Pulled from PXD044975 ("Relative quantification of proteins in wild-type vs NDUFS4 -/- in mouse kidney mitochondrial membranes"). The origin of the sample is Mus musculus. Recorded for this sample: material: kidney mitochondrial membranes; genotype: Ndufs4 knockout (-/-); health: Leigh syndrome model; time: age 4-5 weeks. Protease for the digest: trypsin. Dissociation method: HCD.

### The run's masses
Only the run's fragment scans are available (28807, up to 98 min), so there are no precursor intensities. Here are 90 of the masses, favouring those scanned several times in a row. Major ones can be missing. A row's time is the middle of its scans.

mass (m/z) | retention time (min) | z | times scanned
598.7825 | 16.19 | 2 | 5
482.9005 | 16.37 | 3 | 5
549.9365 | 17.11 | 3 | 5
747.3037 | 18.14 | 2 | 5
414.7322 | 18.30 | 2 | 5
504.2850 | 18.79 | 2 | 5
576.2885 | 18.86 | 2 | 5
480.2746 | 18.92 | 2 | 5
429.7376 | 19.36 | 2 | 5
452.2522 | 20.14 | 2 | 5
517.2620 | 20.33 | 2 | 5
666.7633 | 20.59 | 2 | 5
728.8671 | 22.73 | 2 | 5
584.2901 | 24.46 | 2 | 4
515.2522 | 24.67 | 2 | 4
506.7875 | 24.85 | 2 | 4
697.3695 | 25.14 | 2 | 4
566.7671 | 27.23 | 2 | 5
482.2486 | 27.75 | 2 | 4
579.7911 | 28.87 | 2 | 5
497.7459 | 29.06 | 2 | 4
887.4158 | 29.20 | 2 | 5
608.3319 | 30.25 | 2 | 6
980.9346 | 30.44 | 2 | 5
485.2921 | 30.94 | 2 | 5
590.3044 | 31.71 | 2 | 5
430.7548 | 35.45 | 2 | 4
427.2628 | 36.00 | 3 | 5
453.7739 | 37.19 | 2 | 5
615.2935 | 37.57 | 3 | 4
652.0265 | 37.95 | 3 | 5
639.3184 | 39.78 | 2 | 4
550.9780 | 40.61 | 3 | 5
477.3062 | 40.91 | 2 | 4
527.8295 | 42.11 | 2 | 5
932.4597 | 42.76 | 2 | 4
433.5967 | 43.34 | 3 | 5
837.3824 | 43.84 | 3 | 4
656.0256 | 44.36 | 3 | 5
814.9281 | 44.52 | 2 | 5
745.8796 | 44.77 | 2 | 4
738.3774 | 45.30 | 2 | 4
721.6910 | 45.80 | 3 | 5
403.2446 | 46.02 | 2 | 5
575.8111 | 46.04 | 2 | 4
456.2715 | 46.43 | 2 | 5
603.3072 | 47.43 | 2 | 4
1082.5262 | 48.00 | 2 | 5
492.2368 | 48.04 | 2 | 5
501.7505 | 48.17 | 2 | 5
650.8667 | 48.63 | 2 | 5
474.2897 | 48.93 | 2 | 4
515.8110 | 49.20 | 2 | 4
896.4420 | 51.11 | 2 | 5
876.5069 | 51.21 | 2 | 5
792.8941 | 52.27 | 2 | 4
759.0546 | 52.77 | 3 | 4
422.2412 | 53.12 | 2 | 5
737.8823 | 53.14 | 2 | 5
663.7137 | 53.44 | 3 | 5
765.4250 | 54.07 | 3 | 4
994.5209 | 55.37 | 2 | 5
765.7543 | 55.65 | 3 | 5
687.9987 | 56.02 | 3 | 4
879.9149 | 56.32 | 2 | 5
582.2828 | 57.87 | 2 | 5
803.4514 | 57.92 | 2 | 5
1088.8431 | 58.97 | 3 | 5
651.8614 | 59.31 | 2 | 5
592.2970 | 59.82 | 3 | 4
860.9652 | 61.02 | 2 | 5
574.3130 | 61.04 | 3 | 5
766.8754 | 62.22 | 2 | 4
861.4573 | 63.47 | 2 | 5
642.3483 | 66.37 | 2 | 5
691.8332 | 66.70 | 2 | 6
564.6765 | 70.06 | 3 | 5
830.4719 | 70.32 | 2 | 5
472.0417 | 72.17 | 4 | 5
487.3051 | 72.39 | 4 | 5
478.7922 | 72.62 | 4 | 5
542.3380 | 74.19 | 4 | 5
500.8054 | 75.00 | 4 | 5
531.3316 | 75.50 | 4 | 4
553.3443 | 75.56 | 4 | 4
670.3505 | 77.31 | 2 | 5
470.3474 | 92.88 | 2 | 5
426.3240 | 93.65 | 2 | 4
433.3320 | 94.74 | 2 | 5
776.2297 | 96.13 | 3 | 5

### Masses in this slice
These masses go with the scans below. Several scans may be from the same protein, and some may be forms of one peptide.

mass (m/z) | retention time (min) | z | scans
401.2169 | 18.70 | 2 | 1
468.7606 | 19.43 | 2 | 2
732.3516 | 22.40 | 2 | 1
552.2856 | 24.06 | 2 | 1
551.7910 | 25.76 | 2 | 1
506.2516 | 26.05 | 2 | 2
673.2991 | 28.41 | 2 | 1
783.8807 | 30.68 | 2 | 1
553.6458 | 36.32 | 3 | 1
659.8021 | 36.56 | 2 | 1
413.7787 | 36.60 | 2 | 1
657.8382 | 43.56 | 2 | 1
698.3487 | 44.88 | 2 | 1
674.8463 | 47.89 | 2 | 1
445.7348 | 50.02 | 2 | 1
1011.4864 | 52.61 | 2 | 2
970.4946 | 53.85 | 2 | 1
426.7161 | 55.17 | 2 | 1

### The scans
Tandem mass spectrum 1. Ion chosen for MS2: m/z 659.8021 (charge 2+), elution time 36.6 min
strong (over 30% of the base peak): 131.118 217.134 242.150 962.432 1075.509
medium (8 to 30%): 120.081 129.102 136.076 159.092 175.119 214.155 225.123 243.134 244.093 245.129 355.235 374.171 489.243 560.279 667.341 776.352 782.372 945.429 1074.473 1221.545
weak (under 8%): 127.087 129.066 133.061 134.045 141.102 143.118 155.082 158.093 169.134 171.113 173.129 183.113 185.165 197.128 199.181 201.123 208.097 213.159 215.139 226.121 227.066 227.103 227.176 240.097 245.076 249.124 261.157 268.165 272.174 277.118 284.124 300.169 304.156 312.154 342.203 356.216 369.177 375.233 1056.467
Suggested sequence: PFEYDYETVR [high]
Protein: Sodium/potassium-transporting ATPase subunit gamma (Fxyd2, Q04646)
Peak labels:
- imm(F), 120.081
- imm(Y), 136.076
- y1-NH3, 158.093
- y1, 175.119
- a2, 217.134
- b2, 245.129
- b3, 374.171
- y3, 375.233
- y5, 667.341
- y6, 782.372
- y7, 945.429
- y8-H2O, 1056.467
- y8, 1074.473
- y9, 1221.545

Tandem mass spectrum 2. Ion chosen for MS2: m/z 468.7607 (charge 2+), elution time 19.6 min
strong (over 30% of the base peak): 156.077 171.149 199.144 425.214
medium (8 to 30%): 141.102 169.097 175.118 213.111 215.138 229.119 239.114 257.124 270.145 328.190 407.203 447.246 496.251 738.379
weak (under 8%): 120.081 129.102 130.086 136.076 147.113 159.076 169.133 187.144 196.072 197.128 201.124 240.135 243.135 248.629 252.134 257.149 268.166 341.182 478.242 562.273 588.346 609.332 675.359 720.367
Suggested sequence: VVEIAPATH [high]
Protein: Pyruvate carboxylase, mitochondrial (Pc, Q05920)
Peak labels:
- int(AP-CO), 141.102
- y1, 156.077
- int(AP), 169.097
- a2, 171.149
- b2, 199.144
- int(VE-CO), 201.124
- y4++, 213.111
- int(EI-CO), 215.138
- int(VE), 229.119
- y2-H2O, 239.114
- int(APA), 240.135
- int(EI), 243.135
- y5++, 248.629
- int(PAT-H2O), 252.134
- y2, 257.124
- int(PAT), 270.145
- b3, 328.190
- int(APAT), 341.182
- y4-H2O, 407.203
- y4, 425.214
- y5-H2O, 478.242
- y5, 496.251
- y6, 609.332
- y7-H2O, 720.367
- y7, 738.379

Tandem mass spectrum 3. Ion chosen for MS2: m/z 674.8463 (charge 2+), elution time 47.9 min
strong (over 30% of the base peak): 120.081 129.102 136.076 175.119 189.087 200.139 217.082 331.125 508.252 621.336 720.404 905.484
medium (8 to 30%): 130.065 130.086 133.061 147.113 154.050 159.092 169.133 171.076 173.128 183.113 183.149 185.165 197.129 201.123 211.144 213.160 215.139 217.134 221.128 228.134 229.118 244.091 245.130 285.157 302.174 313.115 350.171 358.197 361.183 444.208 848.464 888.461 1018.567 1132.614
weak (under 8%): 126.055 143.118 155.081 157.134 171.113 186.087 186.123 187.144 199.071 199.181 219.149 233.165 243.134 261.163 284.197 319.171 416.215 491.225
Suggested sequence: ADGSLGRLAEGFR [fairly high]
Protein: Ras and Rab interactor 1 (Rin1, A0A2C9F2A2)
Peak labels:
- imm(F), 120.081
- y1, 175.119
- b3, 244.091
- b4-H2O, 313.115
- b4, 331.125
- a5, 416.215
- b5, 444.208
- y4-NH3, 491.225
- y4, 508.252
- y7, 848.464
- y8-NH3, 888.461
- y8, 905.484
- y9, 1018.567

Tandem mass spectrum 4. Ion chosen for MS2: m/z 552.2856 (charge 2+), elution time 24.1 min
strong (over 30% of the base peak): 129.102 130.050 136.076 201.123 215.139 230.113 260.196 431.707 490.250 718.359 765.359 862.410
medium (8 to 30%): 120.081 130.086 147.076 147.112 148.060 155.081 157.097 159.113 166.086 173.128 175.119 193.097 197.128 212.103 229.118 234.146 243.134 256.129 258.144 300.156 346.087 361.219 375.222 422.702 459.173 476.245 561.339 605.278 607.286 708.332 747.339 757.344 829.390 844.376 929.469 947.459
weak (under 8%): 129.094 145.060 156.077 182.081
Suggested sequence: GVTQIDN(+0.98)DLK [fairly high]
Protein: V-type proton ATPase subunit C 1 (Atp6v1c1, Q9Z1G3)
Peak labels:
- a2, 129.102
- y1-NH3, 130.086
- y1, 147.112
- b2, 157.097
- b3, 258.144
- y2, 260.196
- int(DN(+0.98)D), 346.087
- y3, 375.222
- int(IDN(+0.98)D), 459.173
- y4, 490.250
- y5, 605.278
- y6, 718.359
- y7-NH3, 829.390
- y8, 947.459

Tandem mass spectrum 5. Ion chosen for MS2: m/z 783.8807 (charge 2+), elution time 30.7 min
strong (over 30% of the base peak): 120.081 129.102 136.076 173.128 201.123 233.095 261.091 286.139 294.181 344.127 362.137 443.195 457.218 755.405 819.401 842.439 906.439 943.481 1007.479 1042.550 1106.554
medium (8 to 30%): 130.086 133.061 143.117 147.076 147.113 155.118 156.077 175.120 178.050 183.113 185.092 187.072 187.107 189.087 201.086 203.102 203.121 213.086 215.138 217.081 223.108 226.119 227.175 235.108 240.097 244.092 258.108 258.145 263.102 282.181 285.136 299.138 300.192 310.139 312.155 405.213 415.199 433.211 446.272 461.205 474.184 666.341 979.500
Suggested sequence: METVVTSPM(+15.99)EGTIR [high]
Protein: Pyruvate carboxylase, mitochondrial (Pc, Q05920)
Peak labels:
- y1, 175.120
- a2, 233.095
- b2, 261.091
- int(TVV-H2O), 282.181
- int(TSP), 286.139
- int(TVV), 300.192
- b3-H2O, 344.127
- b3, 362.137
- a4, 433.211
- b4-H2O, 443.195
- y4, 446.272
- b4, 461.205
- y7-CH4SO, 755.405
- y7, 819.401
- y8-CH4SO, 842.439
- y8, 906.439
- y9-CH4SO, 943.481
- y9, 1007.479
- y10-CH4SO, 1042.550
- y10, 1106.554

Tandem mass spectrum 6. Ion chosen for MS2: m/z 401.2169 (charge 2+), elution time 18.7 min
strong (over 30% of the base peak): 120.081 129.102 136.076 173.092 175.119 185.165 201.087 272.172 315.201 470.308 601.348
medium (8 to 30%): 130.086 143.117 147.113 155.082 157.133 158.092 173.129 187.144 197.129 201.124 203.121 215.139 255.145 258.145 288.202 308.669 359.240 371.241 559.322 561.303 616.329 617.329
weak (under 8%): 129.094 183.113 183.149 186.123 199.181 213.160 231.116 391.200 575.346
Suggested sequence: AEMVVPR [high]
Protein: V-type proton ATPase subunit C 1 (Atp6v1c1, Q9Z1G3)
Peak labels:
- y1-NH3, 158.092
- a2, 173.092
- y1, 175.119
- b2, 201.087
- y2-NH3, 255.145
- y2, 272.172
- y3, 371.241
- y4, 470.308
- y5, 601.348

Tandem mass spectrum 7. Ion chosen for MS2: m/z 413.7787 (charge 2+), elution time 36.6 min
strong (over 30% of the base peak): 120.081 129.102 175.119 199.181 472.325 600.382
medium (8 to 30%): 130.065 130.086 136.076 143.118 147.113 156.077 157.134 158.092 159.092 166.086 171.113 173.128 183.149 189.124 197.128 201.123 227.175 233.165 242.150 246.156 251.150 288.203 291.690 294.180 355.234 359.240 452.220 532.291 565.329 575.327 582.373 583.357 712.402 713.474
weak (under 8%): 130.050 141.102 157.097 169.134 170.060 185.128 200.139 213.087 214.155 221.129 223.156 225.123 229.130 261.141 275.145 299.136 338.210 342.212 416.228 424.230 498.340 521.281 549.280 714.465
Suggested sequence: LLQLLAR [fairly high]
Peak labels:
- y1-NH3, 158.092
- y1, 175.119
- a2, 199.181
- b2, 227.175
- y2-NH3, 229.130
- y2, 246.156
- b3-NH3, 338.210
- y3-NH3, 342.212
- b3, 355.234
- y3, 359.240
- y4, 472.325
- y5-NH3, 583.357
- y5, 600.382
- y6, 713.474

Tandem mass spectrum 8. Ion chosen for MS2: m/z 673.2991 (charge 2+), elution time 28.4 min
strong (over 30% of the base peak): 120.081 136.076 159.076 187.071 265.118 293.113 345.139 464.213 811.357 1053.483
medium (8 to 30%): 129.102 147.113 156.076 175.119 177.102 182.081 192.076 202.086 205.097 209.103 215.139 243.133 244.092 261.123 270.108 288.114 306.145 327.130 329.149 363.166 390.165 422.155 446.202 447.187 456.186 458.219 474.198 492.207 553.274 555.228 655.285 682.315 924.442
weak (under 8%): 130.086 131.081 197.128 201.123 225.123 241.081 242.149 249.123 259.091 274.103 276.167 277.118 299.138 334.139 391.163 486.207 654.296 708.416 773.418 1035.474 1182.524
Suggested sequence: YEELEENYTR [high]
Protein: Pyruvate carboxylase, mitochondrial (Pc, Q05920)
Peak labels:
- imm(Y), 136.076
- y1, 175.119
- a2, 265.118
- y2, 276.167
- b2, 293.113
- b3, 422.155
- y4, 553.274
- y5, 682.315
- y6, 811.357
- y7, 924.442
- y8-H2O, 1035.474
- y8, 1053.483
- y9, 1182.524

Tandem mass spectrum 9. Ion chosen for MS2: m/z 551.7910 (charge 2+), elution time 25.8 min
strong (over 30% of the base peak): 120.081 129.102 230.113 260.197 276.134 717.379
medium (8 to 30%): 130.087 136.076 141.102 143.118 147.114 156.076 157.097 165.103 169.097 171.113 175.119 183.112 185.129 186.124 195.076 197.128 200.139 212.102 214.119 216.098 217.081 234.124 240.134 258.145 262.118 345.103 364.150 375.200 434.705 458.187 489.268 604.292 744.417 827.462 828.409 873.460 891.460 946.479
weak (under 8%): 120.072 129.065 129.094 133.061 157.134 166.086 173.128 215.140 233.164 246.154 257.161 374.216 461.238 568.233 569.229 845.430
Against scan 4, the neutral mass is about 0.99 Da lighter. Recurring here: scan 4's b2, b3, y1 and y2. Shifted by that mass: scan 4's y4 to 489.268, y5 to 604.292, y6 to 717.379, y8 to 946.479.
Suggested sequence: GVTQIDNDLK [high]
Protein: V-type proton ATPase subunit C 1 (Atp6v1c1, Q9Z1G3)
Peak labels:
- a2, 129.102
- y1-NH3, 130.087
- y1, 147.114
- b2, 157.097
- b3-H2O, 240.134
- b3, 258.145
- y2, 260.197
- int(DND), 345.103
- int(IDND), 458.187
- y4, 489.268
- y5, 604.292
- y6, 717.379
- y7-NH3, 828.409
- y7, 845.430
- y8, 946.479

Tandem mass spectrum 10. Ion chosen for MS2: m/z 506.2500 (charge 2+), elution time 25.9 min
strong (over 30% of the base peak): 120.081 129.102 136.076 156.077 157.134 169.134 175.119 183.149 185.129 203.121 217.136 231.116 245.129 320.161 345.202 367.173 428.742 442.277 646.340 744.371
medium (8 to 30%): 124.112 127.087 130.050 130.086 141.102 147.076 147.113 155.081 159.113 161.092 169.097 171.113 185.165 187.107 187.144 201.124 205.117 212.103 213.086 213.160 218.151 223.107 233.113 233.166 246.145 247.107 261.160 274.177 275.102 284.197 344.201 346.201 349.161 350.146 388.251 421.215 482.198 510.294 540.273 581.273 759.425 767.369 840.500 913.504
Suggested sequence: IMSVVDPNH [high]
Protein: Alpha-actinin-4 (Actn4, P57780)
Peak labels:
- y1, 156.077
- a2, 217.136
- b2, 245.129
- y3-H2O, 349.161
- y3-NH3, 350.146
- y3, 367.173
- y4, 482.198
- y5, 581.273
- y7, 767.369

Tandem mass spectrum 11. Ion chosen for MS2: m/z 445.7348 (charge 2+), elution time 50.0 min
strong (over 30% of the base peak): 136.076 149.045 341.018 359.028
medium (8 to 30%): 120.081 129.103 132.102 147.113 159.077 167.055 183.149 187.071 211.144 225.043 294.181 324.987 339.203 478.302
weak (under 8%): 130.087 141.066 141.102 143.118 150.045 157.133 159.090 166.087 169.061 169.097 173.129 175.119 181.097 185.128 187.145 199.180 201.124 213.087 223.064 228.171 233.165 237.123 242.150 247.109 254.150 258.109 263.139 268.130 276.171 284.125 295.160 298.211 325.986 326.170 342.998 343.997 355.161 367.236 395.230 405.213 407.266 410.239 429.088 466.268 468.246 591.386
Suggested sequence: ALGPEEFK [medium]
Protein: Alpha-actinin-4 (Actn4, P57780), if the peptide is right
Peak labels:
- imm(F), 120.081
- y1-H2O, 129.103
- y1-NH3, 130.087
- y1, 147.113
- a2, 157.133
- b2, 185.128
- b3, 242.150
- y2-H2O, 276.171
- y2, 294.181
- b4, 339.203
- y3-H2O, 405.213
- b5, 468.246

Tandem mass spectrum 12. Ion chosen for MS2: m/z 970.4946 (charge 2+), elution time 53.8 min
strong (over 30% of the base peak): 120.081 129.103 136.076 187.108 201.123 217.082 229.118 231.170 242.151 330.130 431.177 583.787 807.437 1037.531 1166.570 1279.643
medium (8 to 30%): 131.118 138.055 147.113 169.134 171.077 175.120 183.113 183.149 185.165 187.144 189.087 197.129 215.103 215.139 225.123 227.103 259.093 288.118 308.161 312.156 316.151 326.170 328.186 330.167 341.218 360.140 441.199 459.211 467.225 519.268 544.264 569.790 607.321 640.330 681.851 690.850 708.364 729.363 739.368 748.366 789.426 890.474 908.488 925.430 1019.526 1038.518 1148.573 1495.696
Suggested sequence: LQVEHTVTEEITDVDLV [high]
Protein: Pyruvate carboxylase, mitochondrial (Pc, Q05920)
Peak labels:
- b2-NH3, 225.123
- y2, 231.170
- b2, 242.151
- int(VTE-H2O), 312.156
- int(TDV), 316.151
- y3-H2O, 328.186
- int(DVD), 330.130
- int(VTE), 330.167
- b3, 341.218
- int(TEE), 360.140
- int(TDVD), 431.177
- int(VTEE), 459.211
- int(VEHT), 467.225
- b9++, 519.268
- b10++, 583.787
- b5, 607.321
- b11++, 640.330
- b12-H2O++, 681.851
- b12++, 690.850
- b6, 708.364
- b13-H2O++, 739.368
- b13++, 748.366
- b7-H2O, 789.426
- b7, 807.437
- b8-H2O, 890.474
- b8, 908.488
- b9-H2O, 1019.526
- b9, 1037.531
- b10-H2O, 1148.573
- b10, 1166.570
- b11, 1279.643

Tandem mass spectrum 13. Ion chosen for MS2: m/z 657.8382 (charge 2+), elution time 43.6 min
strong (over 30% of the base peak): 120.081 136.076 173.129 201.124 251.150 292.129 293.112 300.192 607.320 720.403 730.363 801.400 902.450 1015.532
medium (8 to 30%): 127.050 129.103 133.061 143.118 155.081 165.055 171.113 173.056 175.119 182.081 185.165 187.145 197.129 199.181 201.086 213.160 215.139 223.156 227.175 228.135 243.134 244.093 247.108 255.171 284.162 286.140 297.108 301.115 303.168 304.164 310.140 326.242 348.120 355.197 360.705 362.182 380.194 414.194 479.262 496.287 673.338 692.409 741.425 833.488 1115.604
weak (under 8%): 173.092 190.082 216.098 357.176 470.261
Suggested sequence: HIEVQILGDQY [high]
Protein: Pyruvate carboxylase, mitochondrial (Pc, Q05920)
Peak labels:
- imm(Y), 136.076
- y1, 182.081
- a2, 223.156
- b2, 251.150
- int(LGD), 286.140
- y2-H2O, 292.129
- y2-NH3, 293.112
- int(GDQ), 301.115
- b5++, 304.164
- y2, 310.140
- int(EVQ), 357.176
- b6++, 360.705
- b3-H2O, 362.182
- b3, 380.194
- int(IEVQ), 470.261
- b4, 479.262
- b5, 607.320
- a6, 692.409
- b6, 720.403
- b7, 833.488

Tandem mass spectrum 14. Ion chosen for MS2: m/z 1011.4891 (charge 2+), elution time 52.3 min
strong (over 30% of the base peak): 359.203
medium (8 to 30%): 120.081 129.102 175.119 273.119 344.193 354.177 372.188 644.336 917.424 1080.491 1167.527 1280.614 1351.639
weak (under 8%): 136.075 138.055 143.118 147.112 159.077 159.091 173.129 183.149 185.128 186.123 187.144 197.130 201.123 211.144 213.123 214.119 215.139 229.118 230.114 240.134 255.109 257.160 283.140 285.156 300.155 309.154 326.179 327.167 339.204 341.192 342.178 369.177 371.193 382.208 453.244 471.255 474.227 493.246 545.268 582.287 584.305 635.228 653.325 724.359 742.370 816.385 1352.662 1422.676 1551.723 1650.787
Suggested sequence: SAGGVVEAAISYTGDVADPSR [high]
Protein: Pyruvate carboxylase, mitochondrial (Pc, Q05920)
Peak labels:
- imm(Y), 136.075
- b2, 159.077
- int(IS-CO), 173.129
- y1, 175.119
- int(AI), 185.128
- int(IS), 201.123
- int(GGV), 214.119
- int(VE), 229.118
- b4-H2O, 255.109
- b4, 273.119
- int(AGGV), 285.156
- int(VEA), 300.155
- y3-H2O, 341.192
- y3-NH3, 342.178
- a5, 344.193
- b5-H2O, 354.177
- y3, 359.203
- int(VEAA), 371.193
- b5, 372.188
- b6-H2O, 453.244
- b6, 471.255
- y4, 474.227
- y5, 545.268
- b7-H2O, 582.287
- y6, 644.336
- b8-H2O, 653.325
- b9-H2O, 724.359
- b9, 742.370
- y8, 816.385
- y9, 917.424
- y10, 1080.491
- y11, 1167.527
- y12, 1280.614
- y13, 1351.639
- y14, 1422.676
- y15, 1551.723
- y16, 1650.787

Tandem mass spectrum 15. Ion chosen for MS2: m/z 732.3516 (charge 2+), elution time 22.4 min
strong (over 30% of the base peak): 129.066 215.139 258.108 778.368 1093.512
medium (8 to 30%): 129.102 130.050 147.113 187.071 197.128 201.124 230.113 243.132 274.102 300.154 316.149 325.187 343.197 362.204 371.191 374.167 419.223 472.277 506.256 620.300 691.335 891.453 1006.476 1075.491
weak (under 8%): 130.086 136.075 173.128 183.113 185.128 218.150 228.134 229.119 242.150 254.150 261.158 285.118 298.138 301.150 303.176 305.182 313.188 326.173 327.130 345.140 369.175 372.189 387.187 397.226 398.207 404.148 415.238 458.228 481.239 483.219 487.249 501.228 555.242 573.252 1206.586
Suggested sequence: AGEISDLSANSGGSAK [high]
Protein: Sodium/potassium-transporting ATPase subunit gamma (Fxyd2, Q04646)
Peak labels:
- b2, 129.066
- y1-H2O, 129.102
- y1-NH3, 130.086
- y1, 147.113
- int(GE), 187.071
- y2-NH3, 201.124
- int(EI-CO), 215.139
- y2, 218.150
- int(DL), 229.119
- a3, 230.113
- int(EI), 243.132
- b3, 258.108
- int(ISD-H2O), 298.138
- int(GEI), 300.154
- y3, 305.182
- int(ISD), 316.149
- a4, 343.197
- y4, 362.204
- b4, 371.191
- int(GEIS), 387.187
- y5, 419.223
- b5, 458.228
- y6, 506.256
- b6-H2O, 555.242
- b6, 573.252
- y7, 620.300
- y8, 691.335
- y9, 778.368
- y10, 891.453
- y11, 1006.476
- y12-H2O, 1075.491
- y12, 1093.512
- y13, 1206.586

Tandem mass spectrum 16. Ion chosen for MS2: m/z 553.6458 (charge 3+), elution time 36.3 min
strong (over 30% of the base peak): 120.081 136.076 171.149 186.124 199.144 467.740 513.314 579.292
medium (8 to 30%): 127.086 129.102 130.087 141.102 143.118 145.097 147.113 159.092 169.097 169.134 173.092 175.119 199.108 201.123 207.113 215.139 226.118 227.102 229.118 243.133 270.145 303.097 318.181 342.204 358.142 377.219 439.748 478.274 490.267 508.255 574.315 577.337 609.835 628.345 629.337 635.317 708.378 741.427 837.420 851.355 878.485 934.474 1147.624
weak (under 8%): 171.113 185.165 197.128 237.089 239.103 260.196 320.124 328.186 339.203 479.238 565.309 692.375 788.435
Relative to scan 2, this peptide measures about 722.41 Da heavier. Shared peaks include scan 2's b2 and b3. Shifted by that mass, divided by the ion's charge: scan 2's y1 to 878.485 (y7 here), y4 to 1147.624 (y10 here), y4++ to 574.315 (y10++ here), y5++ to 609.835 (y11++ here).
Suggested sequence: VVEIAPATHLDPQLR [high]
Protein: Pyruvate carboxylase, mitochondrial (Pc, Q05920)
Peak labels:
- a2, 171.149
- y1, 175.119
- b2, 199.144
- int(PAT), 270.145
- b3, 328.186
- int(PQL), 339.203
- int(VEI), 342.204
- y7++, 439.748
- y8++, 490.267
- y4, 513.314
- y10-H2O++, 565.309
- y10++, 574.315
- y11++, 609.835
- y5, 628.345
- int(PATHLD), 635.317
- y6, 741.427
- y7, 878.485
- y10, 1147.624

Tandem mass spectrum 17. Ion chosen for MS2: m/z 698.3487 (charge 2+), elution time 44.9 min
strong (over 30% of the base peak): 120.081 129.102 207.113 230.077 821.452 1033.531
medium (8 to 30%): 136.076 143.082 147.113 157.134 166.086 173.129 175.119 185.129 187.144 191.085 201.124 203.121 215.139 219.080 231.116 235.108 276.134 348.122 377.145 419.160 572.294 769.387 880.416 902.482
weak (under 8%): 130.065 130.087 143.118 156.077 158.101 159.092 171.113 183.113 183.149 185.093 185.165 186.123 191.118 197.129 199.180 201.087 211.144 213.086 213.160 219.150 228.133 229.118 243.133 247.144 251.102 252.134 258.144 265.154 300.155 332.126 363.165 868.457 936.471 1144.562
Suggested sequence: SFQPDTGRIEVF [high]
Protein: Pyruvate carboxylase, mitochondrial (Pc, Q05920)
Peak labels:
- imm(F), 120.081
- y1, 166.086
- int(PD-CO), 185.093
- int(EV-CO), 201.124
- a2, 207.113
- int(PD), 213.086
- int(IE-CO), 215.139
- int(EV), 229.118
- b2, 235.108
- int(IE), 243.133
- y2-H2O, 247.144
- y2, 265.154
- int(FQ), 276.134
- b3, 363.165
- y10-H2O++, 572.294
- y7, 821.452
- y8, 936.471
- y9, 1033.531
- y10-NH3, 1144.562

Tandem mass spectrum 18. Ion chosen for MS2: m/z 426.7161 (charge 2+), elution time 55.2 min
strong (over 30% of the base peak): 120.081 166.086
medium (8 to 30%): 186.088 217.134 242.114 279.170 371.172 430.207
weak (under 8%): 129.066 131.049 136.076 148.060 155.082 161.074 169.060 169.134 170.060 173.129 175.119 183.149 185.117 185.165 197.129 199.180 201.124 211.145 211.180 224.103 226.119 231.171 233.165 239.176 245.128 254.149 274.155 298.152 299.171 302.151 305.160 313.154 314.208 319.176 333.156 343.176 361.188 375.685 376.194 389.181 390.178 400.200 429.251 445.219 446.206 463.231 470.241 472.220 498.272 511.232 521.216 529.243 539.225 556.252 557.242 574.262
Suggested sequence: SGPFGQIF [low]; alternatively SGPFGQLF [low]
I/L variants: identical fragment masses.
Protein: Tubulin beta-4B chain (Tubb4b, P68372) (or a close relative)
Peak labels (first sequence):
- imm(F), 120.081
- int(GP), 155.082
- y1, 166.086
- int(GQ), 186.088
- int(PF-CO), 217.134
- b3-H2O, 224.103
- b3, 242.114
- int(PF), 245.128
- y2, 279.170
- int(GQI), 299.171
- int(GPF), 302.151
- int(FGQ), 333.156
- a4, 361.188
- b4-H2O, 371.172
- b4, 389.181
- int(PFGQ), 430.207
- b5, 446.206
- b6-H2O, 556.252
- b6, 574.262

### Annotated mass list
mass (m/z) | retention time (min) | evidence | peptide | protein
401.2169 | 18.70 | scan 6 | AEMVVPR | Atp6v1c1
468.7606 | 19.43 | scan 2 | VVEIAPATH | Pc
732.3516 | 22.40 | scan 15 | AGEISDLSANSGGSAK | Fxyd2
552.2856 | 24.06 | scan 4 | GVTQIDN(+0.98)DLK | Atp6v1c1
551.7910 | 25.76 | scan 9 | GVTQIDNDLK | Atp6v1c1
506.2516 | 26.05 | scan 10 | IMSVVDPNH | Actn4
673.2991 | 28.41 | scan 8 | YEELEENYTR | Pc
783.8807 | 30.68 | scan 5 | METVVTSPM(+15.99)EGTIR | Pc
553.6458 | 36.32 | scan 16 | VVEIAPATHLDPQLR | Pc
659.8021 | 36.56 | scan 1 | PFEYDYETVR | Fxyd2
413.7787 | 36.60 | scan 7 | LLQLLAR | -
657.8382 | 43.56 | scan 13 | HIEVQILGDQY | Pc
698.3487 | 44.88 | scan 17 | SFQPDTGRIEVF | Pc
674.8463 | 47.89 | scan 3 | ADGSLGRLAEGFR | Rin1
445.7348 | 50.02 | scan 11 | ALGPEEFK (uncertain) | Actn4, if the peptide is right
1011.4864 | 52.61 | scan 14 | SAGGVVEAAISYTGDVADPSR | Pc
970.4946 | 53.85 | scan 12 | LQVEHTVTEEITDVDLV | Pc
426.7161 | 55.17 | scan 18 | SGPFGQIF (I or L uncertain) | Tubb4b (or a close relative)

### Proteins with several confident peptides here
- Scans 1 and 15: 2 peptides of Sodium/potassium-transporting ATPase subunit gamma (Fxyd2, Q04646). These scans cover residues 2-17 and 22-31 of its 70 residues.
- Scans 2, 5, 8, 12, 13, 14, 16 and 17: 8 peptides of Pyruvate carboxylase, mitochondrial (Pc, Q05920). These scans cover residues 210-219, 244-254, 274-288, 329-345, 386-397, 695-715 and 1145-1158 of its 1178 residues.
- Scans 4, 6 and 9: 2 peptides of V-type proton ATPase subunit C 1 (Atp6v1c1, Q9Z1G3). These scans cover residues 128-137 and 205-211 of its 382 residues.